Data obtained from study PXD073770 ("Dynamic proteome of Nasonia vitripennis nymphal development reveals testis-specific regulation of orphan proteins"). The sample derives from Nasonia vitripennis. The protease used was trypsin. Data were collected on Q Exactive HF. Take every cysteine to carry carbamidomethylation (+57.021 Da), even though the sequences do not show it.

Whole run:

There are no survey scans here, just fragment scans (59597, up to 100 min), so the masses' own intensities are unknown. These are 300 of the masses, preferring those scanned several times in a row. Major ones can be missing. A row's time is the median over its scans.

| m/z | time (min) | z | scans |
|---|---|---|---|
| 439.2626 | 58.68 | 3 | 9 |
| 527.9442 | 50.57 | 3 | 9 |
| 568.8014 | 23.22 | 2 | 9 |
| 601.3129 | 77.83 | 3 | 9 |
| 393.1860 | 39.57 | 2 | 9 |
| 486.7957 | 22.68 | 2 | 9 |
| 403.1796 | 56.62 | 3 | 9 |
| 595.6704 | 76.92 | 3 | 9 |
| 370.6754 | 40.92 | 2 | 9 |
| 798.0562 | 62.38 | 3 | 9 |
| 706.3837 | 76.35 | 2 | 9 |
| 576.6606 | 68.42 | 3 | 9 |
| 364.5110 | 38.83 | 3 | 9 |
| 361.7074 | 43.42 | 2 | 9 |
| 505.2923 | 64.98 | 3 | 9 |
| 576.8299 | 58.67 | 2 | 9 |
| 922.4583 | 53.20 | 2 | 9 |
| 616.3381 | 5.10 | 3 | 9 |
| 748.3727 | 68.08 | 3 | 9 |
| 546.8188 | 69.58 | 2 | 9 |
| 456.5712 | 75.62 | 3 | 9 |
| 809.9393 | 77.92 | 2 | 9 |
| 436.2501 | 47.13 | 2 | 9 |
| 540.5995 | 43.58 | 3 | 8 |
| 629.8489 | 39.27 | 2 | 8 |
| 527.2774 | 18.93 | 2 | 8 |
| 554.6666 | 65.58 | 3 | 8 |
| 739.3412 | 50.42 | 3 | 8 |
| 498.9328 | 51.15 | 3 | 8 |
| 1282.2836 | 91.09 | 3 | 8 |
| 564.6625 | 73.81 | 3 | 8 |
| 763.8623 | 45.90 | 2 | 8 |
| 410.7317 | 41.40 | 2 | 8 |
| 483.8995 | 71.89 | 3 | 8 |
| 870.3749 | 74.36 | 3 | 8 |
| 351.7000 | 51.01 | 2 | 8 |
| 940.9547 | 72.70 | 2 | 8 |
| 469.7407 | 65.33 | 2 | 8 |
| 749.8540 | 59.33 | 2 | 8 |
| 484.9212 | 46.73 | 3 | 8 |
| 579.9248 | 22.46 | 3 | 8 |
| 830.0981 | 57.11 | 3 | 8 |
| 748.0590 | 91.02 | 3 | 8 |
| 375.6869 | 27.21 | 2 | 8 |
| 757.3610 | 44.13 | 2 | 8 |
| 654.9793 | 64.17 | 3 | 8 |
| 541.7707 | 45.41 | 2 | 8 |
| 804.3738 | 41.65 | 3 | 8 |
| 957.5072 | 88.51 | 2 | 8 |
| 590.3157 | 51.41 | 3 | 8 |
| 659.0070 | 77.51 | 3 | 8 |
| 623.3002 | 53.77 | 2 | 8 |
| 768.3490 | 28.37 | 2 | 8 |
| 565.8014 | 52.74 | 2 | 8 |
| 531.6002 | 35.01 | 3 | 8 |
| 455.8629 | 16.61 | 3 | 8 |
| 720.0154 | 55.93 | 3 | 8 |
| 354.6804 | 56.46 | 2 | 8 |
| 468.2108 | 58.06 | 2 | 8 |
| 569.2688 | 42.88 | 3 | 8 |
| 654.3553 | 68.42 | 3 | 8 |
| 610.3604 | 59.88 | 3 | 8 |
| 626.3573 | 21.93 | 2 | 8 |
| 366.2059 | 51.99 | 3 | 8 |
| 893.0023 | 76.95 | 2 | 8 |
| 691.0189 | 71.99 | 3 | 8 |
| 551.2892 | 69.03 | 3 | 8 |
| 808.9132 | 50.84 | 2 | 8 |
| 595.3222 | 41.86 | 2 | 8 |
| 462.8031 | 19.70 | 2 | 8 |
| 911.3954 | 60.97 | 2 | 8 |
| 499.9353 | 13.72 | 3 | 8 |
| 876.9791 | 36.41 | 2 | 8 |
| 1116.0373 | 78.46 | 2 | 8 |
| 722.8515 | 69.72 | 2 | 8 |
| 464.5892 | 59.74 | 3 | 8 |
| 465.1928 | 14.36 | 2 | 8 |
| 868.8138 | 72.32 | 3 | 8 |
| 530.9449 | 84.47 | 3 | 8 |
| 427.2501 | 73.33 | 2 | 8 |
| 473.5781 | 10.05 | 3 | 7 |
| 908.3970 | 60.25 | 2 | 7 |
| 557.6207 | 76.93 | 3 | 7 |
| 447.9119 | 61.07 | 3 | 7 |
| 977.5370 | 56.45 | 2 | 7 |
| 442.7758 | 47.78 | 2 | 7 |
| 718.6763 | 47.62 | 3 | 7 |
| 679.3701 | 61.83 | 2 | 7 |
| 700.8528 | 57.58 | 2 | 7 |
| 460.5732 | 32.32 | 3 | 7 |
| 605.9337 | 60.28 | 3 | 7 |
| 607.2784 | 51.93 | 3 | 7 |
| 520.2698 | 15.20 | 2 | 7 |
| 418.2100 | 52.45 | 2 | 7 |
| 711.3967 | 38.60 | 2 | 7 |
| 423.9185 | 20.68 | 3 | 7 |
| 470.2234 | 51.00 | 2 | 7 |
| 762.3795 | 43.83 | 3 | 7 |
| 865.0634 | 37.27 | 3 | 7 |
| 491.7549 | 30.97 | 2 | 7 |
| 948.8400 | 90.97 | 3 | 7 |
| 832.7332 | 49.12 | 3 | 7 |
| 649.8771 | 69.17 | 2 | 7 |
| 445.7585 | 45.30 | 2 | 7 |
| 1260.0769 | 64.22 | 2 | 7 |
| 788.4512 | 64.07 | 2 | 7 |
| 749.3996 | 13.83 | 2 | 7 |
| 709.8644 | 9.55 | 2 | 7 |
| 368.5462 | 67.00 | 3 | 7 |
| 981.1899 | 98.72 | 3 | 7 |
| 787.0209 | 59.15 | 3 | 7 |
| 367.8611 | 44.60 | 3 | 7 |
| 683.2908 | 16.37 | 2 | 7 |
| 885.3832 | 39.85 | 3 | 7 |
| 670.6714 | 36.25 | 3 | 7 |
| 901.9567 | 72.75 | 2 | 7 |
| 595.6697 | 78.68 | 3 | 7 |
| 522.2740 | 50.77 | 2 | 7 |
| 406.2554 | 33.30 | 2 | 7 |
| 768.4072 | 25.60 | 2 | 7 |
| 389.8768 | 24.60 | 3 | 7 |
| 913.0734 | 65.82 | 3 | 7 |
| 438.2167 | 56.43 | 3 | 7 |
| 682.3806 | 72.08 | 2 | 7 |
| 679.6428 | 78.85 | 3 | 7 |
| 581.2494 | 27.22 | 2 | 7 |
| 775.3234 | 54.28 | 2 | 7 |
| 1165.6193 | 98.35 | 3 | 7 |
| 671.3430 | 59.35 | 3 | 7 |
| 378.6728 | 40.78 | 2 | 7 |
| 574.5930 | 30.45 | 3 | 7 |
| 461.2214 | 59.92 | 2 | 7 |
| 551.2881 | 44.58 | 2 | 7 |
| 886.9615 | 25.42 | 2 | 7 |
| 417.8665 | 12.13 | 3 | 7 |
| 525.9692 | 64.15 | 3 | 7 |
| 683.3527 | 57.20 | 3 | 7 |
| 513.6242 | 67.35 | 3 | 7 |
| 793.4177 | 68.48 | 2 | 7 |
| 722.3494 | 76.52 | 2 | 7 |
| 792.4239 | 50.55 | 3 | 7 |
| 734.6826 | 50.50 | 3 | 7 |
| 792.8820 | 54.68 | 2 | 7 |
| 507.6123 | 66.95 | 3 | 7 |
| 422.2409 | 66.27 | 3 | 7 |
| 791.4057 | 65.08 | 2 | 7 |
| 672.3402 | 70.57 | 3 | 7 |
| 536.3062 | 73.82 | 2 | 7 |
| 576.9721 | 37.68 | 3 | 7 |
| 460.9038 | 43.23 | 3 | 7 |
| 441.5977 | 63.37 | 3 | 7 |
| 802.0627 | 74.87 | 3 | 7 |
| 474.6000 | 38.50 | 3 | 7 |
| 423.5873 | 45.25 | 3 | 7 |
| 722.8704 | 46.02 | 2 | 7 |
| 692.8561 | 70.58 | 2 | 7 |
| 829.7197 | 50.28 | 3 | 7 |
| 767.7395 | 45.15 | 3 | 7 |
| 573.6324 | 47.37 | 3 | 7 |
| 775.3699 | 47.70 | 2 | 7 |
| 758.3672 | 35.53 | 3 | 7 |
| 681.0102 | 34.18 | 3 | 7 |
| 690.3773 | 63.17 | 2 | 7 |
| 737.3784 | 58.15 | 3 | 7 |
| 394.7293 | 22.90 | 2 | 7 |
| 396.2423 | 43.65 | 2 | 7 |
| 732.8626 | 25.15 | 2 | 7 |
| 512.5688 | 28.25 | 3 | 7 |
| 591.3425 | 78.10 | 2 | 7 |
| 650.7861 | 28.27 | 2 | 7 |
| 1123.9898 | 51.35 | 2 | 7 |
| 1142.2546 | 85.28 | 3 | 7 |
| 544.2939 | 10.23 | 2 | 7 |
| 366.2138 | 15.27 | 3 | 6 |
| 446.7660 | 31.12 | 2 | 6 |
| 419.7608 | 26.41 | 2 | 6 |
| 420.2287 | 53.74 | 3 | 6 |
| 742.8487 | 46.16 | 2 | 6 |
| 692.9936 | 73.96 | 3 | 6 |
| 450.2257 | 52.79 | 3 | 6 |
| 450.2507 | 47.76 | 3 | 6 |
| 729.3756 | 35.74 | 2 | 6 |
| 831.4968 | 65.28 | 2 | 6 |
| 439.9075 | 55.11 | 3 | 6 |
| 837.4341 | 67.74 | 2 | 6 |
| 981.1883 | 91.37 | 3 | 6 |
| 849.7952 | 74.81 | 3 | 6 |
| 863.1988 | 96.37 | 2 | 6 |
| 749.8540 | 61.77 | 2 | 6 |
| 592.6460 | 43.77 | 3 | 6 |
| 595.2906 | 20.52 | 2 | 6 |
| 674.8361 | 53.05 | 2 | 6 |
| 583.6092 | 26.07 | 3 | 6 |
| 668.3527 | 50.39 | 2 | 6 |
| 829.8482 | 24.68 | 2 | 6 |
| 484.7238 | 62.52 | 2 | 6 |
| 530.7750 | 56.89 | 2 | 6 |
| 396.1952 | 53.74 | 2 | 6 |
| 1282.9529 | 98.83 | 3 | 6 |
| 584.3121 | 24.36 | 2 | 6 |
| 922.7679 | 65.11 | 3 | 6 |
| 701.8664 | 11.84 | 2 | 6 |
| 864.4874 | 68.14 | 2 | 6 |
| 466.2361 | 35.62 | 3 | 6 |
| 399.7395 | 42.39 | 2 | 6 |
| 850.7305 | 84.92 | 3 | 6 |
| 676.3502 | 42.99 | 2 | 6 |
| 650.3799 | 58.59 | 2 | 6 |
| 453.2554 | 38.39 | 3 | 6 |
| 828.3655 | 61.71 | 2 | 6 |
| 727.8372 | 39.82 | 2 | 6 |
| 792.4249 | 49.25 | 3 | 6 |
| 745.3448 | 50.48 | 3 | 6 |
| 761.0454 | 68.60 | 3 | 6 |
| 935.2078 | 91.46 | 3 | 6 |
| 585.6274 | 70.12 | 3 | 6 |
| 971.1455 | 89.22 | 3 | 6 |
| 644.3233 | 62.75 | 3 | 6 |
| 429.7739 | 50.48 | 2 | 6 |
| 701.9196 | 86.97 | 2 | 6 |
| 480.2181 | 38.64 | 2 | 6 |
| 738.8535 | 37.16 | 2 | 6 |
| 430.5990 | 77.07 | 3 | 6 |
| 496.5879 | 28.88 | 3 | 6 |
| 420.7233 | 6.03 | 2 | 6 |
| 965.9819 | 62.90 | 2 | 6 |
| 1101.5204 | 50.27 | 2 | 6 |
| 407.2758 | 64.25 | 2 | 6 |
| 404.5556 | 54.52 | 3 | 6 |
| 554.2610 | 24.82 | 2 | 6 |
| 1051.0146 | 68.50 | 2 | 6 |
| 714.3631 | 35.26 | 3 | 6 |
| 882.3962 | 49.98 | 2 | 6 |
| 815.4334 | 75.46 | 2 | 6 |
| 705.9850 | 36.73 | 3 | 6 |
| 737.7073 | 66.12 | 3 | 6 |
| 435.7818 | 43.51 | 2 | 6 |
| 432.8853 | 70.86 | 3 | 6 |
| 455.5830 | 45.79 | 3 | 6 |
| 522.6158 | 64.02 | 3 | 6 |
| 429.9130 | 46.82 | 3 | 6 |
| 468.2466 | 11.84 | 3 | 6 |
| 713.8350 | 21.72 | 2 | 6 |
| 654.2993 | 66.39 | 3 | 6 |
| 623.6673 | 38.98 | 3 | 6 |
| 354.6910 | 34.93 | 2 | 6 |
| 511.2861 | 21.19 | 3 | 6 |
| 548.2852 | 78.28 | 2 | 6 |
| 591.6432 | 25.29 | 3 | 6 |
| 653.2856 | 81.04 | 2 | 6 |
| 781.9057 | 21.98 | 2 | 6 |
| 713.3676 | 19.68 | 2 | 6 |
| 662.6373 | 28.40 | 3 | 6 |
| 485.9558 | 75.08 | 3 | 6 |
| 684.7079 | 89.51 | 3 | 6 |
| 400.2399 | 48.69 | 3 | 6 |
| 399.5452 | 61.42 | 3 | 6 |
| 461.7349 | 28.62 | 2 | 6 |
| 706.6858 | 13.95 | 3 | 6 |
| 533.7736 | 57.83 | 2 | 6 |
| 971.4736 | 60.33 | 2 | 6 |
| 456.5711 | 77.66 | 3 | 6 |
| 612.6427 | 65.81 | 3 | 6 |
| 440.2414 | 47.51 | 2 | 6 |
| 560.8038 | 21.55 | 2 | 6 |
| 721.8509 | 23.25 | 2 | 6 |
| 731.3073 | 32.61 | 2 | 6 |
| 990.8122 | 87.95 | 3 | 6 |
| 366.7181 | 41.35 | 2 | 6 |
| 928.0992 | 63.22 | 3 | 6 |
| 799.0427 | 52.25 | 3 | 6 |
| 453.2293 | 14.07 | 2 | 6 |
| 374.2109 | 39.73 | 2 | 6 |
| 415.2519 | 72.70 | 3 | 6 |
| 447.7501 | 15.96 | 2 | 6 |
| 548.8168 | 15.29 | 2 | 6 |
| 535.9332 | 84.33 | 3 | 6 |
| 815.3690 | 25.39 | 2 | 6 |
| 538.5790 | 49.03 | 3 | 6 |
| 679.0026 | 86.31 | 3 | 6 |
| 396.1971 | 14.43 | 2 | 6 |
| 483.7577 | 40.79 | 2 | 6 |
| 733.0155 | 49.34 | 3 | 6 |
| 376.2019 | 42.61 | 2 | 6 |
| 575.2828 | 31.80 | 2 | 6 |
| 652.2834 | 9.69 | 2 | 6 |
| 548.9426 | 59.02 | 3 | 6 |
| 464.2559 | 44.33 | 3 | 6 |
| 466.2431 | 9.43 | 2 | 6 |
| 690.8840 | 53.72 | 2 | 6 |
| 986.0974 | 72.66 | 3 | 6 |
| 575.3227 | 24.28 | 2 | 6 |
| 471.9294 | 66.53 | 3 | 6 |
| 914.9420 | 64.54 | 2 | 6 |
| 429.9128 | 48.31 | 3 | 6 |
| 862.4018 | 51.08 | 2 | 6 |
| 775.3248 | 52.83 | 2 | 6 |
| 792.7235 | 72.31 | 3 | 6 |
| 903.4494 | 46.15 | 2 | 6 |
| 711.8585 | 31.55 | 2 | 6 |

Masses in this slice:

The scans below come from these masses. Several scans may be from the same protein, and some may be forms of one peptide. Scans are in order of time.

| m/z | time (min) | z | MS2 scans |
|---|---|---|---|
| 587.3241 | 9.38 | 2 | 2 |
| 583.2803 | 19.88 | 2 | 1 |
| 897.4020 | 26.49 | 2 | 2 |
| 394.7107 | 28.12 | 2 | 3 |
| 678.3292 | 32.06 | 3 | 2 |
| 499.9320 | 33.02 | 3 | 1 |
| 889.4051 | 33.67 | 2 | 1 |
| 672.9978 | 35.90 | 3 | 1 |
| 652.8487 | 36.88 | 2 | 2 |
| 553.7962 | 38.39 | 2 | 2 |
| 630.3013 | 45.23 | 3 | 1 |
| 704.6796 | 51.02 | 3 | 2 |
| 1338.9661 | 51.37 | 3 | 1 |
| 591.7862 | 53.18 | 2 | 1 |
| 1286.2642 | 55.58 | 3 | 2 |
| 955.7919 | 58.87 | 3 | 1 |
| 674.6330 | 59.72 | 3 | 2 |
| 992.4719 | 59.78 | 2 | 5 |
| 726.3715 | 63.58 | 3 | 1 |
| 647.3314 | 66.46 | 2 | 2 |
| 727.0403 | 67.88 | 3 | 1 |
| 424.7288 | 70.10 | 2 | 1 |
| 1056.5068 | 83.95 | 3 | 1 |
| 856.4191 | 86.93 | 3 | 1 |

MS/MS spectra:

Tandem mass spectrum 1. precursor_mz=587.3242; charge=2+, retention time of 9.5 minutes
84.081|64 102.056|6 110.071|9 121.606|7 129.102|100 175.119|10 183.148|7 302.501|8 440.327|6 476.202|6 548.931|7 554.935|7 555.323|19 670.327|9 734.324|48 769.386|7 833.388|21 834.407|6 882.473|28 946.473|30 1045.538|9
Proposed peptides:
* KVLVSSTM(ox)HR (99%)
From: Eukaryotic translation initiation factor 3 subunit M (100114669, A0A7M7LIV1)
Ions assigned: imm K-17 = 84.081; y6 = 734.324; y8 = 946.473; y8-64 = 882.473; y7 = 833.388; precursor-64^2 = 555.323; y1 = 175.119; y6-64 = 670.327; y9 = 1045.538; imm H = 110.071; b4 = 440.327

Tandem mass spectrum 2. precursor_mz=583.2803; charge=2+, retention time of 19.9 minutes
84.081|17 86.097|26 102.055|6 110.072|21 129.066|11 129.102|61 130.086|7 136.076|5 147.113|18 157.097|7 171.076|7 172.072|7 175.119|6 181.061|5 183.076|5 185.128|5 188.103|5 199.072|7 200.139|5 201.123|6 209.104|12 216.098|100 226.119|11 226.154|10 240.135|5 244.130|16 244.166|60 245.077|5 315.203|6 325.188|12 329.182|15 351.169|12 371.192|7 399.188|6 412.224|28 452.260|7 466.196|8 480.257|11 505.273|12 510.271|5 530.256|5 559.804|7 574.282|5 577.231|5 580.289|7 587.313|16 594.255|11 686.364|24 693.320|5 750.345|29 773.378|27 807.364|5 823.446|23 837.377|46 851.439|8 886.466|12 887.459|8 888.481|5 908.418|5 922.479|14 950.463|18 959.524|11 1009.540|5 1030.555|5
Proposed peptides:
* TNLSGVQDGM(ox)K (99%)
From: Eukaryotic translation initiation factor 3 subunit M (100114669, A0A7M7LIV1)
Ions assigned: b2 = 216.098; y1-18 = 129.102; y8 = 837.377; y7 = 750.345; y8-64 = 773.378; imm L/I = 86.097; y1 = 147.113; y9 = 950.463; imm K-17 = 84.081; b3 = 329.182; y9-64 = 886.466; y3 = 351.169; y5 = 594.255; y4 = 466.196; y1-17 = 130.086; b2-17 = 199.072; b4-17 = 399.188; a2 = 188.103; y5-64 = 530.256; y6 = 693.320; y5-17 = 577.231
Looks chimeric with: GVSVHVSNAAPK (2+, m/z 583.32): b2 = 157.097; b3 = 244.130; y2 = 244.166; y3 = 315.203; b5 = 480.257; y6 = 587.313; y8 = 823.446; b9 = 851.439; b10 = 922.479; y10 = 1009.540

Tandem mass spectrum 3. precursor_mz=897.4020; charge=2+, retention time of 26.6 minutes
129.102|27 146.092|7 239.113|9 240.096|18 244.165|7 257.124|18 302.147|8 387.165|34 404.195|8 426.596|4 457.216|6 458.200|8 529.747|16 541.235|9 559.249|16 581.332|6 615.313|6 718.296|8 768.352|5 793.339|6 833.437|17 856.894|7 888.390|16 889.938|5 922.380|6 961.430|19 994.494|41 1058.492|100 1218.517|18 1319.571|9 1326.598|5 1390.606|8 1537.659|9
Proposed peptides:
* QQFATCPPANEQM(ox)QK (99%)
From: Eukaryotic translation initiation factor 3 subunit M (100114669, A0A7M7LIV1)
Ions assigned: y9 = 1058.492; y9-64 = 994.494; b3-17 = 387.165; y1-18 = 129.102; y8 = 961.430; y10 = 1218.517; b2-17 = 240.096; b2 = 257.124; y9^2 = 529.747; b5-17 = 559.249; precursor-18^2 = 888.390; b2-18 = 239.113; y11 = 1319.571; y13 = 1537.659; b4-17 = 458.200; b6-18 = 718.296; b3 = 404.195; y12 = 1390.606; b4-18 = 457.216; y6 = 793.339; y12-64 = 1326.598

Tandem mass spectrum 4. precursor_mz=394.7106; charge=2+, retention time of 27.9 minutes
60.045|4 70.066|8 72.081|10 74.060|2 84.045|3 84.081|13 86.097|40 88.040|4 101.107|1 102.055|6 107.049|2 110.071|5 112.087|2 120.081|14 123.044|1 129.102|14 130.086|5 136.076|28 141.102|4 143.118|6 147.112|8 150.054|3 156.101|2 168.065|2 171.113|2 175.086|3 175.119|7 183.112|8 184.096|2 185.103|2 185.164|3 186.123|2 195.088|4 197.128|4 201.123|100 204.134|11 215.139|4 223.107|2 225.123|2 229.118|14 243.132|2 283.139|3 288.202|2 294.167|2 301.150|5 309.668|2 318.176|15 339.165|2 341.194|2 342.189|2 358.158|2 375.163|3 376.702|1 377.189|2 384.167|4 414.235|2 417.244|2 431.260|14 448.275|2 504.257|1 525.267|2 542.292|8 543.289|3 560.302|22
Proposed peptides:
* DLEINGK (99%)
From: Apolipophorins (100120378, A0A7M7G5E8)
Ions assigned: a2 = 201.123; imm L/I = 86.097; y5 = 560.302; y3 = 318.176; y4 = 431.260; b2 = 229.118; y1-18 = 129.102; imm K-17 = 84.081; y2 = 204.134; y5-18 = 542.292; y1 = 147.112; imm E = 102.055; y3-17 = 301.150; y1-17 = 130.086; int. LE-28 = 215.139; a1 = 88.040; imm E-18 = 84.045; b3 = 358.158; int. LE = 243.132; int. LE-18 = 225.123; y2-18 = 186.123; y4-17 = 414.235; imm K = 101.107

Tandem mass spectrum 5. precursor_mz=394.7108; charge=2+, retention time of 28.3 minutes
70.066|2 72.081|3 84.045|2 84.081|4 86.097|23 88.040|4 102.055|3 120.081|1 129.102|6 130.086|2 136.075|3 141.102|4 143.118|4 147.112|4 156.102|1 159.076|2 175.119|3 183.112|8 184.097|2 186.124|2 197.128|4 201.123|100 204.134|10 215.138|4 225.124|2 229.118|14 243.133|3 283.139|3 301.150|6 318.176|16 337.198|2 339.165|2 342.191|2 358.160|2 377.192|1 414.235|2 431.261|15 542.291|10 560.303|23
The same precursor as scan 4 and at about the same time. Shared peaks include scan 4's b2, b3, y1, y2, y3, y4 and y5.
Proposed peptides:
* DLEINGK (99%)
From: Apolipophorins (100120378, A0A7M7G5E8)
Ions assigned: a2 = 201.123; y5 = 560.303; imm L/I = 86.097; y3 = 318.176; y4 = 431.261; b2 = 229.118; y2 = 204.134; y5-18 = 542.291; y3-17 = 301.150; y1-18 = 129.102; y1 = 147.112; int. LE-28 = 215.138; imm K-17 = 84.081; a1 = 88.040; imm E = 102.055; int. LE = 243.133; int. LE-18 = 225.124; y2-18 = 186.124; y4-17 = 414.235; b3 = 358.160; y1-17 = 130.086; imm E-18 = 84.045; y6^2 = 337.198

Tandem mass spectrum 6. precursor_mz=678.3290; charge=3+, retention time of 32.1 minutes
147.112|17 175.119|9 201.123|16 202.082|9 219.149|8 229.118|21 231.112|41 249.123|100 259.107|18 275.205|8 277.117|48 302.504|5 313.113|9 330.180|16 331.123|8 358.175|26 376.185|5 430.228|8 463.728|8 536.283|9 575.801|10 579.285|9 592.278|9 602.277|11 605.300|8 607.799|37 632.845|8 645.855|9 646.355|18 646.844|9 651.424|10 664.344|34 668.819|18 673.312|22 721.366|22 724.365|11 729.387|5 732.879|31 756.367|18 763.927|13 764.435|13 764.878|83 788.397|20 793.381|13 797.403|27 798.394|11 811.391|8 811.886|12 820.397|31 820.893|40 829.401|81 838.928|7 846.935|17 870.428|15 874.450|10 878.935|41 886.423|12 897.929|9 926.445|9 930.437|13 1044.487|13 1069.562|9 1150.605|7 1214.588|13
Proposed peptides:
* EFVESNLGLNHEQNM(ox)KK (99%)
From: Eukaryotic translation initiation factor 3 subunit M (100114669, A0A7M7LIV1)
Ions assigned: a2 = 249.123; y13^2 = 764.878; y14^2 = 829.401; b2 = 277.117; y15^2 = 878.935; y14-17^2 = 820.893; y10^2 = 607.799; y5 = 664.344; y14-18^2 = 820.397; y13-64^2 = 732.879; y14-64^2 = 797.403; b3-18 = 358.175; y12^2 = 721.366; int. VE = 229.118; y13-17^2 = 756.367; b2-18 = 259.107; y15-64^2 = 846.935; y1 = 147.112; int. VE-28 = 201.123; y15-17^2 = 870.428; y7 = 930.437; y6 = 793.381; y10 = 1214.588; y8 = 1044.487; y10-64^2 = 575.801; int. ESN-18 = 313.113; y4 = 536.283; int. SN = 202.082; y9^2 = 579.285; y2 = 275.205; int. ESN = 331.123; y6-64 = 729.387; b3 = 376.185

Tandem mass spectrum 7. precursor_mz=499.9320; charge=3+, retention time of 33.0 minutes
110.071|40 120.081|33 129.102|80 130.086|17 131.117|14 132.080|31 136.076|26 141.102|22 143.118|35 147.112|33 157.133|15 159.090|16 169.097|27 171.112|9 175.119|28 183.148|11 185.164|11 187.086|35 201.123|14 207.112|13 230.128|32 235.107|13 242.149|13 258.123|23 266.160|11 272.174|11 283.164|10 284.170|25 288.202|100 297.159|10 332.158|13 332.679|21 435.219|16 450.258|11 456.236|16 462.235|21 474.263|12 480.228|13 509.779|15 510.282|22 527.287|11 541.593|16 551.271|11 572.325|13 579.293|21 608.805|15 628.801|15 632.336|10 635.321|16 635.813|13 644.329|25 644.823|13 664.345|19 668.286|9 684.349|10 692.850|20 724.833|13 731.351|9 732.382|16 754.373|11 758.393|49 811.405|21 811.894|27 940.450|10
Proposed peptides:
* LPAYLEFHKDHK (99%)
From: Eukaryotic translation initiation factor 3 subunit M (100114669, A0A7M7LIV1)
Ions assigned: y1-18 = 129.102; imm H = 110.071; y1 = 147.112; imm F = 120.081; imm Y = 136.076; y2 = 284.170; y10^2 = 644.329; y5^2 = 332.679; y11^3 = 462.235; y6 = 811.405; y11^2 = 692.850; y5 = 664.345; y1-17 = 130.086; y10-18^2 = 635.321; y9^2 = 608.805; int. PAY = 332.158; y10-17^2 = 635.813; y4 = 527.287; a2 = 183.148; y2-18 = 266.160; y11-17^2 = 684.349; y7 = 940.450

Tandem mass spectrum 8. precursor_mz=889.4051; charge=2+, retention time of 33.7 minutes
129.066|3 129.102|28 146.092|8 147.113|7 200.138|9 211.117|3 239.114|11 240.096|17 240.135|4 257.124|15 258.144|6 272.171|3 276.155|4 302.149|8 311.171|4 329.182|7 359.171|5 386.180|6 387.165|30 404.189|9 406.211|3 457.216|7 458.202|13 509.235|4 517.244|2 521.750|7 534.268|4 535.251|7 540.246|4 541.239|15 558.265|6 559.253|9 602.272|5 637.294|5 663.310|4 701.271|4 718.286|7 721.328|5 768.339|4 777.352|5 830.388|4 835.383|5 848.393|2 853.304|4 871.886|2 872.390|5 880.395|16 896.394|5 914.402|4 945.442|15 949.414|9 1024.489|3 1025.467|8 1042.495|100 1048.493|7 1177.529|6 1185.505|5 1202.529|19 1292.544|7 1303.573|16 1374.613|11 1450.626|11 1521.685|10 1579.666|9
Against scan 3, the neutral mass is about 15.99 Da lighter. The peaks in common include scan 3's b2 and b3. Shifted by that mass, divided by the ion's charge: that scan's y6 to 777.352, y8 to 945.442, y9 to 1042.495, y9^2 to 521.750, y10 to 1202.529.
Proposed peptides:
* QQFATCPPANEQMQK (99%)
From: Eukaryotic translation initiation factor 3 subunit M (100114669, A0A7M7LIV1)
Ions assigned: y9 = 1042.495; b3-17 = 387.165; y1-18 = 129.102; y10 = 1202.529; b2-17 = 240.096; y11 = 1303.573; precursor-18^2 = 880.395; y8 = 945.442; b2 = 257.124; b4-17 = 458.202; y12 = 1374.613; b2-18 = 239.114; y13 = 1521.685; b5-17 = 559.253; b3 = 404.189; y9-17 = 1025.467; y1 = 147.113; b6-18 = 718.286; y9^2 = 521.750; b4-18 = 457.216; b3-18 = 386.180; y2-17 = 258.144; b5-18 = 558.265; y6 = 777.352; int. PPANEQ = 637.294; y10-17 = 1185.505; int. PPANE = 509.235; y7-18 = 830.388; y4 = 534.268; y5 = 663.310; y3 = 406.211; y9-18 = 1024.489; y7 = 848.393; y4-17 = 517.244

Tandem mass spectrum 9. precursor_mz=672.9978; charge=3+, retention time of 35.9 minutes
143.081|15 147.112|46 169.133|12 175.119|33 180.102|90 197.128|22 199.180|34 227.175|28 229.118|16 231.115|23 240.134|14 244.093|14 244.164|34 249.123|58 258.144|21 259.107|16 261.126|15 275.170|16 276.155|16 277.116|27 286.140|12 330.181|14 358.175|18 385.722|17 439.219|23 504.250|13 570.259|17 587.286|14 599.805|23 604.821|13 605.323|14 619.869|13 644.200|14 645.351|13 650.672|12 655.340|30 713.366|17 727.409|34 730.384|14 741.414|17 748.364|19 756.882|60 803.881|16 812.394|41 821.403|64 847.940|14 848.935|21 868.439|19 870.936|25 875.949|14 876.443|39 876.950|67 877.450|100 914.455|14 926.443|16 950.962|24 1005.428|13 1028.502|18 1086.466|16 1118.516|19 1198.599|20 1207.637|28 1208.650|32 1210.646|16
Against scan 6, the neutral mass is about 15.99 Da lighter. Recurring here: scan 6's b2 and y1. Shifted by that mass, divided by the ion's charge: scan 6's y7 to 914.455, y8 to 1028.502, y10 to 1198.599, y10^2 to 599.805, y12^2 to 713.366.
Proposed peptides:
* EFVESNLGLNHEQNMKK (99%)
From: Eukaryotic translation initiation factor 3 subunit M (100114669, A0A7M7LIV1)
Ions assigned: y14^2 = 821.403; y13^2 = 756.882; a2 = 249.123; y1 = 147.112; y14-18^2 = 812.394; b2 = 277.116; y15^2 = 870.936; y10^2 = 599.805; y10 = 1198.599; y13-17^2 = 748.364; y8 = 1028.502; b3-18 = 358.175; y12^2 = 713.366; b2-18 = 259.107; y7 = 914.455

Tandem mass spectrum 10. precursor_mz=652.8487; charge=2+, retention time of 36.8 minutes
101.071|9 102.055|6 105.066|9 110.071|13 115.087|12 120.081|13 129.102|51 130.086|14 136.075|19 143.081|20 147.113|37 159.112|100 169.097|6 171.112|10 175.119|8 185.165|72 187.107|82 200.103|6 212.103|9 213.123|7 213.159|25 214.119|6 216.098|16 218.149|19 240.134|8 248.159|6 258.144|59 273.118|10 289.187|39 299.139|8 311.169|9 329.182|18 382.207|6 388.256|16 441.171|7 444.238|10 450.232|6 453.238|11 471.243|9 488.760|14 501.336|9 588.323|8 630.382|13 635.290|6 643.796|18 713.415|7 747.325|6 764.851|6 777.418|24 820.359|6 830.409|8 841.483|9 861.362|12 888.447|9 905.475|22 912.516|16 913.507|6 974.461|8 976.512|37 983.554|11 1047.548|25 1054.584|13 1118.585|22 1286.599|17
Proposed peptides:
* SVAAAQM(ox)ELVAAK (99%)
From: Eukaryotic translation initiation factor 3 subunit M (100114669, A0A7M7LIV1)
Ions assigned: a2 = 159.112; b2 = 187.107; int. LV-28 = 185.165; b3 = 258.144; y1-18 = 129.102; y3 = 289.187; y9 = 976.512; y1 = 147.113; int. LV = 213.159; y10 = 1047.548; y7 = 777.418; y8 = 905.475; y11 = 1118.585; int. AA = 143.081; y2 = 218.149; b4 = 329.182; y4 = 388.256; y9-64 = 912.516; y1-17 = 130.086; y9^2 = 488.760; y6 = 630.382; y11-64 = 1054.584; int. AA-28 = 115.087; y10-64 = 983.554; y8^2 = 453.238; int. VA = 171.112; y8-18^2 = 444.238; y8-17 = 888.447; imm Q = 101.071; b4-18 = 311.169; y5 = 501.336; b3-18 = 240.134; y7-64 = 713.415; int. AQ = 200.103; b2-18 = 169.097; int. AAA = 214.119; b5-18 = 382.207; imm E = 102.055

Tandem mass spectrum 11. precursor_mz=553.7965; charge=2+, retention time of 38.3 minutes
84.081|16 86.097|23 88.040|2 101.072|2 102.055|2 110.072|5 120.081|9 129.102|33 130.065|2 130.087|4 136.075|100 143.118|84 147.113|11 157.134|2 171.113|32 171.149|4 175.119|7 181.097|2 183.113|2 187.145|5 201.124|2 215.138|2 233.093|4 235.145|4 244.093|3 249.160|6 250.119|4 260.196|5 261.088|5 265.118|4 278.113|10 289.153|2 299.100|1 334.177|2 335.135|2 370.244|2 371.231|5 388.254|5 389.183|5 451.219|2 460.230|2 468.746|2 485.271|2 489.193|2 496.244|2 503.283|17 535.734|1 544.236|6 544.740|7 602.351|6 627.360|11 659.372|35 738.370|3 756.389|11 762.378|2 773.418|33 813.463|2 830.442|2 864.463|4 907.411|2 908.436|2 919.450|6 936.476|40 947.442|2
Proposed peptides:
* AVYNGVDQLK (99%)
From: Eukaryotic translation initiation factor 3 subunit M (100114669, A0A7M7LIV1)
Ions assigned: imm Y = 136.075; a2 = 143.118; y8 = 936.476; y6 = 659.372; y7 = 773.418; y1-18 = 129.102; b2 = 171.113; imm L/I = 86.097; y4 = 503.283; imm K-17 = 84.081; y1 = 147.113; y7-17 = 756.389; int. YN = 278.113; y8-17 = 919.450; y5 = 602.351; y2 = 260.196; y3-17 = 371.231; y3 = 388.254; int. YN-28 = 250.119; y1-17 = 130.087; int. DQ = 244.093; int. YNG = 335.135; imm D = 88.040; y4-18 = 485.271; y8-17^2 = 460.230; y3-18 = 370.244; y8^2 = 468.746; imm Q = 101.072; b3 = 334.177

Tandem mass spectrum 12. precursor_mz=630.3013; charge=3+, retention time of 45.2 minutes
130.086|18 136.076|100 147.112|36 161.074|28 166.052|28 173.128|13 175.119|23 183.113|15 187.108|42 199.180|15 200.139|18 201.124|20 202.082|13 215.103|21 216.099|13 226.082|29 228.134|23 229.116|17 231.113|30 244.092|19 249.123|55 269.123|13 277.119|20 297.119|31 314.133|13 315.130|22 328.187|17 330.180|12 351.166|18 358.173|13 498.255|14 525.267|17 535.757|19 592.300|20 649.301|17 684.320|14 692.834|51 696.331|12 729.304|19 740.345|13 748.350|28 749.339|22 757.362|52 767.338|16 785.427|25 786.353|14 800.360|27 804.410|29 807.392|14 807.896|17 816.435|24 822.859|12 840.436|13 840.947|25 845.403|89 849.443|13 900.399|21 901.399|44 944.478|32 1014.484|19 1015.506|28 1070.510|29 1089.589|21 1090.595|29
Compared with scan 9, this peptide measures about 128.09 Da lighter. Shared peaks include that scan's b2 and y1. Moved by the same mass, divided by the ion's charge: that scan's y7 to 786.353 (y6 here), y8 to 900.399 (y7 here), y10 to 1070.510 (y9 here), y10^2 to 535.757 (y9^2 here), y13^2 to 692.834 (y12^2 here).
Proposed peptides:
* EFVESNLGLNHEQNMK (99%)
From: Eukaryotic translation initiation factor 3 subunit M (100114669, A0A7M7LIV1)
Ions assigned: a2 = 249.123; y13^2 = 757.362; y12^2 = 692.834; y1 = 147.112; y9 = 1070.510; y13-18^2 = 748.350; b13^2 = 749.339; y7 = 900.399; b2 = 277.119; y10^2 = 592.300; y9^2 = 535.757; y1-17 = 130.086; y5 = 649.301; y6 = 786.353; y12-17^2 = 684.320; b13-18^2 = 740.345; b3-18 = 358.173

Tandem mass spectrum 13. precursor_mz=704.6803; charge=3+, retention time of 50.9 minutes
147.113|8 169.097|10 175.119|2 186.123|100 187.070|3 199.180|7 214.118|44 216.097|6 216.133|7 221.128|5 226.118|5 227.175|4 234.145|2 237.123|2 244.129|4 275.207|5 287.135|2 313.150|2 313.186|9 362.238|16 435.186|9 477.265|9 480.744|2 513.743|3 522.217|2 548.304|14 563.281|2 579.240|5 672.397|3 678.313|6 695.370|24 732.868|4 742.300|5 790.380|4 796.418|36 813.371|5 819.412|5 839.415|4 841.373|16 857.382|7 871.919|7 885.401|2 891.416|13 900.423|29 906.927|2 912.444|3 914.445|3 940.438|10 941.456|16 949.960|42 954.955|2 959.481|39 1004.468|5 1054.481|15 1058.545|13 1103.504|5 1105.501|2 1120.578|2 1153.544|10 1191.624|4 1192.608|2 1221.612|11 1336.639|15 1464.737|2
Proposed peptides:
* NVVGYDKDYVYTFADSKK (99%)
From: Apolipophorins (100120378, A0A7M7G5E8)
Ions assigned: a2 = 186.123; b2 = 214.118; y16^2 = 949.960; y8 = 959.481; y7 = 796.418; y15^2 = 900.423; y6 = 695.370; y3 = 362.238; y11 = 1336.639; b9 = 1054.481; y5 = 548.304; b8 = 891.416; y9 = 1058.545; y10 = 1221.612; b10 = 1153.544; b3 = 313.186; y4 = 477.265; int. VGYD = 435.186; y1 = 147.113; int. SK = 216.133; y14^2 = 871.919; y2 = 275.207; y13^2 = 790.380; y12^2 = 732.868; int. DK = 244.129; int. AD = 187.070; y12 = 1464.737; int. YDKD = 522.217

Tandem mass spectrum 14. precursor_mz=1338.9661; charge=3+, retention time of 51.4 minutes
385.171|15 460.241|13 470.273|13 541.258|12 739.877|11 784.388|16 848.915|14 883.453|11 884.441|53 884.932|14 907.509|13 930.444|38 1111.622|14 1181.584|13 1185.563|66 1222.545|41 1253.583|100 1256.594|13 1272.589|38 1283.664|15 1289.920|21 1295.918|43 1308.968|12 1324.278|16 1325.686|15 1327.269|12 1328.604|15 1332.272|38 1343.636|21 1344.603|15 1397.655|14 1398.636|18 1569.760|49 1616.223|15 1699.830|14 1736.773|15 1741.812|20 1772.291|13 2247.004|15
Proposed peptides:
* RIAEGLVNTEIEEDCVCGAEAGYGHTAQVVSRPHCK as its M+2 isotope (60%)
From: Apolipophorins (100120378, A0A7M7G5E8), if the peptide is right
Ions assigned: y16^2 = 884.441; b14 = 1569.760; y22^2 = 1222.545; precursor-18^3 = 1332.272; y6 = 784.388; b12 = 1325.686; y24^2 = 1344.603; y15^2 = 848.915; y32^2 = 1772.291; b4 = 470.273; y4 = 541.258; y7 = 883.453

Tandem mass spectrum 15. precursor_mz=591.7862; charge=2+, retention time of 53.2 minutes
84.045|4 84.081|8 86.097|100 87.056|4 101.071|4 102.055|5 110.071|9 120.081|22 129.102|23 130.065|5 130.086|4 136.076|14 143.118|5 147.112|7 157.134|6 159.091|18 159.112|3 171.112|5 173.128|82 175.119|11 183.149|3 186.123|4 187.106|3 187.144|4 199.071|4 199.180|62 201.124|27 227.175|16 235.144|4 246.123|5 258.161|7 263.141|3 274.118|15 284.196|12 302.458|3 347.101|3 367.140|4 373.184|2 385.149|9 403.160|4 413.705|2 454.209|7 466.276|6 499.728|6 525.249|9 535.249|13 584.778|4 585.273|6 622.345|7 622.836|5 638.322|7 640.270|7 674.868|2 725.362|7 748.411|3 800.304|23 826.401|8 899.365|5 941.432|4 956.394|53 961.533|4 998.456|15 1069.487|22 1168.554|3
Proposed peptides:
* IIGVCDACFK (99%)
From: Eukaryotic translation initiation factor 3 subunit M (100114669, A0A7M7LIV1)
Ions assigned: imm L/I = 86.097; a2 = 199.180; y8 = 956.394; y6 = 800.304; y1-18 = 129.102; imm F = 120.081; y9 = 1069.487; b2 = 227.175; y9^2 = 535.249; b3 = 284.196; y4 = 525.249; imm K-17 = 84.081; y3 = 454.209; y1 = 147.112; y5 = 640.270; int. IG-28 = 143.118; int. IG = 171.112; y7 = 899.365; y1-17 = 130.086; int. CDA = 347.101
Looks chimeric with: SLESWVAGDTSGDYKR (3+, m/z 590.95): y1 = 175.119; b2 = 201.124; y3 = 466.276; y5 = 638.322; y7 = 826.401; y8 = 941.432; y9 = 998.456; y11 = 1168.554

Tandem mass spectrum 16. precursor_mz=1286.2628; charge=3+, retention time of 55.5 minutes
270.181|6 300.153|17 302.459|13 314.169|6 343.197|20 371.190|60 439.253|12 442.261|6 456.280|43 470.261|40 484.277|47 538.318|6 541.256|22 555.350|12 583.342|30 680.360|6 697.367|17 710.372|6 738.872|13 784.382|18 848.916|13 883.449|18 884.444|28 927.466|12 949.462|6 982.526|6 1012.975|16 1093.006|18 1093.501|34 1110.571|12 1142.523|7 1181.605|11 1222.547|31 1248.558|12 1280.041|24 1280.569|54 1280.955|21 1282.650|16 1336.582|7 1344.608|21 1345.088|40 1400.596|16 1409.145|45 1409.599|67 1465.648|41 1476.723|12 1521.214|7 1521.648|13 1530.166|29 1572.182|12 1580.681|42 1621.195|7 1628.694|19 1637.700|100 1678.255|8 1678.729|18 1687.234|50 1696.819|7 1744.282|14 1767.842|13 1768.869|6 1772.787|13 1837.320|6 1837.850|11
Proposed peptides:
* IAEGLVNTEIEEDCVCGAEAGYGHTAQVVSRPHCK (99%)
From: Apolipophorins (100120378, A0A7M7G5E8)
Ions assigned: y29^2 = 1637.700; b4 = 371.190; precursor-17^3 = 1280.569; y30^2 = 1687.234; b5 = 484.277; a5 = 456.280; y28^2 = 1580.681; y26^2 = 1465.648; y20^2 isotope = 1093.501; y22^2 = 1222.547; b6 = 583.342; y27^2 = 1530.166; y16^2 = 884.444; y23^2 = 1280.041; y4 = 541.256; y24^2 = 1344.608; a4 = 343.197; y29-18^2 = 1628.694; y20^2 = 1093.006; y30-17^2 = 1678.729; y6 = 784.382; y7 = 883.449; int. EGL = 300.153; y5 = 697.367; y19^2 = 1012.975; y11 = 1282.650; y25-17^2 = 1400.596; y16 = 1767.842; y13^2 = 738.872; y15^2 = 848.916; y27-17^2 = 1521.648; a6 = 555.350; b9 = 927.466; y34^3 = 1248.558; y9 = 1110.571; y13 = 1476.723; b30-17^2 = 1572.182; y10 = 1181.605; y30-18^2 = 1678.255; y21^2 = 1142.523; y15 = 1696.819; y8 = 982.526; b7-17 = 680.360; int. GLV = 270.181; b3 = 314.169; y12^2 = 710.372

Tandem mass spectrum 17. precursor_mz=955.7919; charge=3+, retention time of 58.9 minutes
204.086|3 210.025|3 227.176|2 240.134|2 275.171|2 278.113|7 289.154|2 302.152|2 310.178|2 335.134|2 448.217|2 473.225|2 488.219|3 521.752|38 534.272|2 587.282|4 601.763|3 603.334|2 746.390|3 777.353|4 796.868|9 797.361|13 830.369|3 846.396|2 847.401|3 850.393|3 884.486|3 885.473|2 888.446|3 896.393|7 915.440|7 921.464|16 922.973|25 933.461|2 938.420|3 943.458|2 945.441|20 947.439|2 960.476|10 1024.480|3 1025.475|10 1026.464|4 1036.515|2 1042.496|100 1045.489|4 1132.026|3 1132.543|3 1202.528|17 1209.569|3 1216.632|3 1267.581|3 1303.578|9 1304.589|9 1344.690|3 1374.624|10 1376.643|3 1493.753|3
Relative to scan 8, this peptide measures about 1087.56 Da heavier. Shared peaks include scan 8's y4, y6, y8, y9, y9^2, y10, y11 and y12. Moved by the same mass: that scan's b2 to 1344.690 (b12 here).
Proposed peptides:
* AVYNGVDQLKQQFATCPPANEQMQK (99%)
From: Eukaryotic translation initiation factor 3 subunit M (100114669, A0A7M7LIV1)
Ions assigned: y9 = 1042.496; y9^2 = 521.752; y8 = 945.441; y10 = 1202.528; b9 = 960.476; y12 = 1374.624; y9-17 = 1025.475; y11 isotope = 1304.589; y11 = 1303.578; int. YN = 278.113; b6-17 = 587.282; y6 = 777.353; y9-18 = 1024.480; y21^2 = 1209.569; b13^2 = 746.390; y10^2 = 601.763; b12 = 1344.690; b11 = 1216.632; b5-17 = 488.219; b8-17 = 830.369; b8 = 847.401; y8^2 = 473.225; b9-17 = 943.458; int. YNG = 335.134; b4 = 448.217; y4 = 534.272; y2 = 275.171

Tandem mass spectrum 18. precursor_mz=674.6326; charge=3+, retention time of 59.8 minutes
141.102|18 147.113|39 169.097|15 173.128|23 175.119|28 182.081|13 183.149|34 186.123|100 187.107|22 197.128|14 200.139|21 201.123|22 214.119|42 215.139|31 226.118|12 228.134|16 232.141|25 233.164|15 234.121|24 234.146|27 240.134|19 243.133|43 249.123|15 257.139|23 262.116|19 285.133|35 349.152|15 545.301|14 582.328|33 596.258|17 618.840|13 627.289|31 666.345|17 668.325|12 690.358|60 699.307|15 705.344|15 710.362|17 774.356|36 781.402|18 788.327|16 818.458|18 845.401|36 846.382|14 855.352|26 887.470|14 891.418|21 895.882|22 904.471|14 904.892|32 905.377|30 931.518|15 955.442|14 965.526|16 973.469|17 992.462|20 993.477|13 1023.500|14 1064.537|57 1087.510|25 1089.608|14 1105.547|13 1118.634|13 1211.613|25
Proposed peptides:
* NVVGYDKDYVYTFADSK with a calcium ion in place of two protons (+37.947 Da); the site is not settled (40%)
From: Apolipophorins (100120378, A0A7M7G5E8), if the peptide is right
Ions assigned: a2 = 186.123; b2 = 214.119; y1 = 147.113; y15^2 = 904.892; y2 = 234.146; y14^2 = 855.352; y15-18^2 = 895.882; b10^2 = 596.258; y6 = 668.325

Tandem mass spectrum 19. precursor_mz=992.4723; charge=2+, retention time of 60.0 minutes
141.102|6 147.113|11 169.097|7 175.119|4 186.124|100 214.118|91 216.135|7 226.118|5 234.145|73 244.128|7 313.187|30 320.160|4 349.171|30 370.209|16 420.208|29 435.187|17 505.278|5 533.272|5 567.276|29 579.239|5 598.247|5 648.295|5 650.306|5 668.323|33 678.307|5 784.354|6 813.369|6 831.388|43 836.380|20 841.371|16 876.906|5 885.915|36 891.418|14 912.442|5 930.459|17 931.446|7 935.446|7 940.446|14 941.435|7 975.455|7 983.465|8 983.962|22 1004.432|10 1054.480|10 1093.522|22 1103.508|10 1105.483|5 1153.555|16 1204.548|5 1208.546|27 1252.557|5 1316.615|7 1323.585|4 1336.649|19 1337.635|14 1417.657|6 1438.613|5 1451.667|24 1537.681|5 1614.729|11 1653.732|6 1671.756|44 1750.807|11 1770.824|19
Relative to scan 13, the neutral mass is about 128.09 Da lighter. The peaks in common include scan 13's b2, b3, b8, b9, b10 and y1. Shifted by that mass: scan 13's y3 to 234.145 (y2 here), y4 to 349.171 (y3 here), y5 to 420.208 (y4 here), y6 to 567.276 (y5 here), y7 to 668.323 (y6 here).
Proposed peptides:
* NVVGYDKDYVYTFADSK (99%)
From: Apolipophorins (100120378, A0A7M7G5E8)
Ions assigned: a2 = 186.124; b2 = 214.118; y2 = 234.145; y14 = 1671.756; y7 = 831.388; y15^2 = 885.915; y6 = 668.323; b3 = 313.187; y3 = 349.171; y4 = 420.208; y5 = 567.276; y10 = 1208.546; y12 = 1451.667; y9 = 1093.522; precursor-17^2 = 983.962; y14^2 = 836.380; y11 = 1336.649; y15 = 1770.824; y8 = 930.459; int. VGYD = 435.187; b10 = 1153.555; b4 = 370.209; b8 = 891.418; y13 = 1614.729; y1 = 147.113; b15 = 1750.807; b9 = 1054.480; precursor-18^2 = 983.465; int. DK = 244.128; y2-18 = 216.135; b11 = 1316.615; y16^2 = 935.446; b12 = 1417.657; y14-18 = 1653.732; y7-18 = 813.369; b5 = 533.272; b6 = 648.295; a5 = 505.278; y15-18^2 = 876.906; y8-18 = 912.442; int. VGY = 320.160

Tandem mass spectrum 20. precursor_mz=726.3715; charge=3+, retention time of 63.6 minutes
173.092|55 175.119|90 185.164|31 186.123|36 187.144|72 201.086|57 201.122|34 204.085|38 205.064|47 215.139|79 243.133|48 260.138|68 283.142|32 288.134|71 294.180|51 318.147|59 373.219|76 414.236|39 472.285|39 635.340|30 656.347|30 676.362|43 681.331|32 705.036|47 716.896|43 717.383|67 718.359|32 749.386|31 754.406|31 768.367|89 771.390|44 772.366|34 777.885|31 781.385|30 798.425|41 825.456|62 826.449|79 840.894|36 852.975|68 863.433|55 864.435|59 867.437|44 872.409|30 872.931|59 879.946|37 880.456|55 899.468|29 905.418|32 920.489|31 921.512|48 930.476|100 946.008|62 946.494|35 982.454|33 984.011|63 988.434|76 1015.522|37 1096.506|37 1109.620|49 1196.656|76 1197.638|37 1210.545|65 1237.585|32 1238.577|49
Proposed peptides:
* M(ox)GLTYYHVSPLKDLEIN(-nh3)GK (70%)
From: Apolipophorins (100120378, A0A7M7G5E8), if the peptide is right
Ions assigned: y16^2 = 930.476; y11 = 1196.656; b3 = 318.147; y15^2 isotope = 880.456; y10 = 1109.620; precursor-64^3 = 705.036; b2 = 205.064; y7 = 771.390; y13^2 = 716.896; y14^2 = 798.425; y4 = 414.236; y15^2 = 879.946; y18^2 = 1015.522; y2-18 = 186.123; y3-18 = 283.142; y8 = 899.468

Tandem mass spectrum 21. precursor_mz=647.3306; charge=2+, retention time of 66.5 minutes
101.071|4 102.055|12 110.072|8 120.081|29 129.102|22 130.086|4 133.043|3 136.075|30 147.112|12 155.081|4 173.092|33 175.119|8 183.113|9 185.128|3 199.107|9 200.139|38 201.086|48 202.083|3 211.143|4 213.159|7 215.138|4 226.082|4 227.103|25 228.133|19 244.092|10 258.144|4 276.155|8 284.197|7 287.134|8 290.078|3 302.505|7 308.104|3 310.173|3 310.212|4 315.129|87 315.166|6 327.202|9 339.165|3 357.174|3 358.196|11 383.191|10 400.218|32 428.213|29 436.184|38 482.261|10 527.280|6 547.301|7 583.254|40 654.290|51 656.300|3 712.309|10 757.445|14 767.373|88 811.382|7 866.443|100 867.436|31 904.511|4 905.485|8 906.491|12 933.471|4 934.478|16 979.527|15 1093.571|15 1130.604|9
Proposed peptides:
* AENIVLAFCEK (99%)
From: Eukaryotic translation initiation factor 3 subunit M (100114669, A0A7M7LIV1)
Ions assigned: y7 = 866.443; y6 = 767.373; b3 = 315.129; y5 = 654.290; b2 = 201.086; y4 = 583.254; int. NI-28 = 200.139; y3 = 436.184; a2 = 173.092; a4 = 400.218; imm F = 120.081; b4 = 428.213; y1-18 = 129.102; int. NI = 228.133; y8 = 979.527; y9 = 1093.571; y1 = 147.112; imm E = 102.055; int. EN = 244.092; int. NIV = 327.202; a3 = 287.134; y2 = 276.155; int. IV = 213.159; int. VLA = 284.197; b5 = 527.280; int. EN-18 = 226.082; y1-17 = 130.086; y2-18 = 258.144; int. ENI = 357.174; int. CE = 290.078; int. FC = 308.104; int. ENI-18 = 339.165; int. LA = 185.128; imm C(cam) = 133.043
Looks chimeric with: GHM(ox)IQEVPEFPLVVSDK (3+, m/z 647.67): b6 = 712.309; y7 = 757.445; y8 = 904.511; y10 = 1130.604

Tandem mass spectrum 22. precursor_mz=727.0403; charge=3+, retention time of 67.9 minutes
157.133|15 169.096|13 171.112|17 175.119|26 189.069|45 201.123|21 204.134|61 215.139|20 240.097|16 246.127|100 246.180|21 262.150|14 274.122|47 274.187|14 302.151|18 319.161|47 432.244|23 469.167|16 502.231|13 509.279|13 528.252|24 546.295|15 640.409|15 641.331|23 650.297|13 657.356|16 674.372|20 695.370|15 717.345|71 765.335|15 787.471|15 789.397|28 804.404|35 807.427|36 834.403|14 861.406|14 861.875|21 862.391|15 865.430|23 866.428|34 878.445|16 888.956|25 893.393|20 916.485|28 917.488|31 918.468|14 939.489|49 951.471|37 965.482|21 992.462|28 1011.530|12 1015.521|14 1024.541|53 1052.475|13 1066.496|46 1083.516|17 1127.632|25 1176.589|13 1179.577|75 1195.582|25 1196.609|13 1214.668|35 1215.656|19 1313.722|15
Proposed peptides:
* MGLTYYHVSPLKDLEIN(deam)GK (99%)
From: Apolipophorins (100120378, A0A7M7G5E8)
Ions assigned: y2 = 204.134; y18^2 = 1024.541; y16^2 = 939.489; y3 = 319.161; b2 = 189.069; y14^2 = 807.427; y11 = 1214.668; y8 = 917.488; y7 = 789.397; y10 = 1127.632; y15^2 = 888.956; y4 = 432.244; b15-18^2 = 865.430; y6 = 674.372; b3 = 302.151; y6-17 = 657.356; y12 = 1313.722; y18-18^2 = 1015.521; b9 = 1052.475

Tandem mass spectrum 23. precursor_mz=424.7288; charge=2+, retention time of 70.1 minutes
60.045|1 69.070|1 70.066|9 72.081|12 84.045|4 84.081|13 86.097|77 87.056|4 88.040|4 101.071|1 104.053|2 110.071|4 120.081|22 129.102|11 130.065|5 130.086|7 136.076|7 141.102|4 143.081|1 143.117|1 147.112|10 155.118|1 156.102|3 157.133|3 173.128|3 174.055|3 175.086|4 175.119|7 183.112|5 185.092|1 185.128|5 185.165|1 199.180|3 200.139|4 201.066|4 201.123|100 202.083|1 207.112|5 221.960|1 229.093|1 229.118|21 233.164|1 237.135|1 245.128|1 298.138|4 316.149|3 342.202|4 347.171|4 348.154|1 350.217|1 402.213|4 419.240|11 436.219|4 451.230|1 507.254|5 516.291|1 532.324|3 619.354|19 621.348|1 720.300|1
Proposed peptides:
* DLLAAW(diox)K (40%)
From: Eukaryotic translation initiation factor 3 subunit M (100114669, A0A7M7LIV1), if the peptide is right
Ions assigned: a2 = 201.123; imm L/I = 86.097; b2 = 229.118; imm K-17 = 84.081; y1-18 = 129.102; y1 = 147.112; y1-17 = 130.086; y4 = 507.254; int. LA = 185.128; y3 = 436.219; b3 = 342.202; y2-18 = 347.171; a1 = 88.040; int. LA-28 = 157.133; int. AA = 143.081; y2-17 = 348.154

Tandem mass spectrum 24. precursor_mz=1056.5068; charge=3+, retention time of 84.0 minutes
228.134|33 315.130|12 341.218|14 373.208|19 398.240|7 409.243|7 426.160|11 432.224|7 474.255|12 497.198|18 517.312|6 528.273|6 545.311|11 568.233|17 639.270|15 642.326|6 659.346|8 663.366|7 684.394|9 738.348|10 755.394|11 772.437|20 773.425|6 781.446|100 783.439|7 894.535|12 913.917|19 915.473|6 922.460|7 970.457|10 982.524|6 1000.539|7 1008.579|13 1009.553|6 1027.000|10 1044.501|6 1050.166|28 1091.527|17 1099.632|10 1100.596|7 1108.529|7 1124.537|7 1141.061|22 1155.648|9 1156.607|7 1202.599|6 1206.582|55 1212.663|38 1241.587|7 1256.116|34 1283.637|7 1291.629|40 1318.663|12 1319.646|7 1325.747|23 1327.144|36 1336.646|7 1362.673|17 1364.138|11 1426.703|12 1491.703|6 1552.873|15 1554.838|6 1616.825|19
Proposed peptides:
* QGEQAAAVMVELLGTYTSENASAAREDAQR as its M+1 isotope (80%)
* Q(deam)GEQAAAVMVELLGTYTSENASAAREDAQR (5%)
The extra dalton could be deamidation or an isotope peak.
From: Eukaryotic translation initiation factor 3 subunit M (100114669, A0A7M7LIV1)
Ions assigned under the best match: y22^2 = 1206.582; y24^2 = 1291.629; y25^2 = 1327.144; y23^2 = 1256.116; precursor-18^3 = 1050.166; y21^2 = 1141.061; y17^2 = 913.917; b5-17 = 497.198; y26^2 = 1362.673; b6-17 = 568.233; y20^2 = 1091.527; b7-17 = 639.270; y27^2 = 1426.703; b3 = 315.130; b4-17 = 426.160; y18^2 = 970.457; y19^2 = 1027.000; b8-17 = 738.348

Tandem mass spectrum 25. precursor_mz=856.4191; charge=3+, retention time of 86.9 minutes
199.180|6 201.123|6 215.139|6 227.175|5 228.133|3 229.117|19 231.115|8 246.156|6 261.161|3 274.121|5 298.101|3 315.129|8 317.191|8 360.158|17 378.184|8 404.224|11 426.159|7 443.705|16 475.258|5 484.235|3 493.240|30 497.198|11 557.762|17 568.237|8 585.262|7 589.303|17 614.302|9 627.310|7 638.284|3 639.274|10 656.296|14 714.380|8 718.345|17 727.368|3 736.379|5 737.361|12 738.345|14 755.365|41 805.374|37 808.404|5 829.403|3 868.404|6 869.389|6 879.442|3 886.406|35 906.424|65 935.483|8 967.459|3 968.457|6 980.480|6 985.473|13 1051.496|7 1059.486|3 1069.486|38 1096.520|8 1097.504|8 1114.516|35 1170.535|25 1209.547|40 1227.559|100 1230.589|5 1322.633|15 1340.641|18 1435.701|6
Proposed peptides:
* QGEQAAAVMVELLGTYTSENASAAR (99%)
From: Eukaryotic translation initiation factor 3 subunit M (100114669, A0A7M7LIV1)
Ions assigned: y12 = 1227.559; y9 = 906.424; b8 = 755.365; y12-18 = 1209.547; y10 = 1069.486; y8 = 805.374; b9 = 886.406; b11 = 1114.516; y11 = 1170.535; int. VE = 229.117; y13 = 1340.641; int. MVE = 360.158; y7 = 718.345; y6 = 589.303; y13-18 = 1322.633; b7 = 656.296; b8-17 = 738.345; b10 = 985.473; b8-18 = 737.361; y4 = 404.224; b5-17 = 497.198; b7-17 = 639.274; y3 = 317.191; int. VM = 231.115; b6-17 = 568.237; b3 = 315.129; b6 = 585.262; b4-17 = 426.159; y2 = 246.156; int. VE-28 = 201.123; int. LL-28 = 199.180; y14-18 = 1435.701; int. LL = 227.175; y5 = 475.258; b7-18 = 638.284; y14^2 = 727.368; b10-18 = 967.459; b3-17 = 298.101

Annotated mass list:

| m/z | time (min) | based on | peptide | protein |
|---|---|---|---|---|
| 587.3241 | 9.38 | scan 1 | KVLVSSTM(ox)HR | Eukaryotic translation initiation factor 3 subunit M (A0A7M7LIV1) |
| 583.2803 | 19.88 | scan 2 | TNLSGVQDGM(ox)K | Eukaryotic translation initiation factor 3 subunit M (A0A7M7LIV1) |
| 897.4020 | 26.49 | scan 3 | QQFATCPPANEQM(ox)QK | Eukaryotic translation initiation factor 3 subunit M (A0A7M7LIV1) |
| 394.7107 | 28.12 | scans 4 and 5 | DLEINGK | Apolipophorins (A0A7M7G5E8) |
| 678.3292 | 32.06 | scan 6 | EFVESNLGLNHEQNM(ox)KK | Eukaryotic translation initiation factor 3 subunit M (A0A7M7LIV1) |
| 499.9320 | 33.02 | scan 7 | LPAYLEFHKDHK | Eukaryotic translation initiation factor 3 subunit M (A0A7M7LIV1) |
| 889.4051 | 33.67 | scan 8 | QQFATCPPANEQMQK | Eukaryotic translation initiation factor 3 subunit M (A0A7M7LIV1) |
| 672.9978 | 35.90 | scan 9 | EFVESNLGLNHEQNMKK | Eukaryotic translation initiation factor 3 subunit M (A0A7M7LIV1) |
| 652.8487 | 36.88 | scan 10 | SVAAAQM(ox)ELVAAK | Eukaryotic translation initiation factor 3 subunit M (A0A7M7LIV1) |
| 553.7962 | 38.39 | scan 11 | AVYNGVDQLK | Eukaryotic translation initiation factor 3 subunit M (A0A7M7LIV1) |
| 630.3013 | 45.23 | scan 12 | EFVESNLGLNHEQNMK | Eukaryotic translation initiation factor 3 subunit M (A0A7M7LIV1) |
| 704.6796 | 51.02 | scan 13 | NVVGYDKDYVYTFADSKK | Apolipophorins (A0A7M7G5E8) |
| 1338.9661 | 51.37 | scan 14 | RIAEGLVNTEIEEDCVCGAEAGYGHTAQVVSRPHCK as its M+2 isotope (uncertain) | Apolipophorins (A0A7M7G5E8), if the peptide is right |
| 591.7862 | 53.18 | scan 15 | IIGVCDACFK | Eukaryotic translation initiation factor 3 subunit M (A0A7M7LIV1) |
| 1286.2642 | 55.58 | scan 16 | IAEGLVNTEIEEDCVCGAEAGYGHTAQVVSRPHCK | Apolipophorins (A0A7M7G5E8) |
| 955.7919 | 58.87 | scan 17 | AVYNGVDQLKQQFATCPPANEQMQK | Eukaryotic translation initiation factor 3 subunit M (A0A7M7LIV1) |
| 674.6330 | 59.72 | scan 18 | NVVGYDKDYVYTFADSK with a calcium ion in place of two protons (+37.947 Da) (unlocalised) (only a guess) | Apolipophorins (A0A7M7G5E8), if the peptide is right |
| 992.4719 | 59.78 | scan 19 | NVVGYDKDYVYTFADSK | Apolipophorins (A0A7M7G5E8) |
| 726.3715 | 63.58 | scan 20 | M(ox)GLTYYHVSPLKDLEIN(-nh3)GK (uncertain) | Apolipophorins (A0A7M7G5E8), if the peptide is right |
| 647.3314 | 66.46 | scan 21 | AENIVLAFCEK | Eukaryotic translation initiation factor 3 subunit M (A0A7M7LIV1) |
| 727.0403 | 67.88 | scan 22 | MGLTYYHVSPLKDLEIN(deam)GK | Apolipophorins (A0A7M7G5E8) |
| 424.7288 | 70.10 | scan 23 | DLLAAW(diox)K (only a guess) | Eukaryotic translation initiation factor 3 subunit M (A0A7M7LIV1), if the peptide is right |
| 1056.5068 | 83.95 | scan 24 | QGEQAAAVMVELLGTYTSENASAAREDAQR as its M+1 isotope (uncertain) | Eukaryotic translation initiation factor 3 subunit M (A0A7M7LIV1) |
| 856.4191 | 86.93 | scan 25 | QGEQAAAVMVELLGTYTSENASAAR | Eukaryotic translation initiation factor 3 subunit M (A0A7M7LIV1) |

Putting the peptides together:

- Scans 1, 2, 3, 6, 7, 8, 9, 10, 11, 12, 15, 17, 21, 24 and 25: 13 peptides of Eukaryotic translation initiation factor 3 subunit M (100114669, A0A7M7LIV1). These scans cover residues 46-55, 81-91, 141-165, 179-208, 251-279, 334-343 and 362-385 of its 392 residues. Scan 23 may belong here too.
- Scans 4, 5, 13, 16, 19 and 22: 5 peptides of Apolipophorins (100120378, A0A7M7G5E8). These scans cover residues 3244-3262, 3266-3283 and 3340-3374 of its 3385 residues. Scans 14, 18 and 20 may belong here too.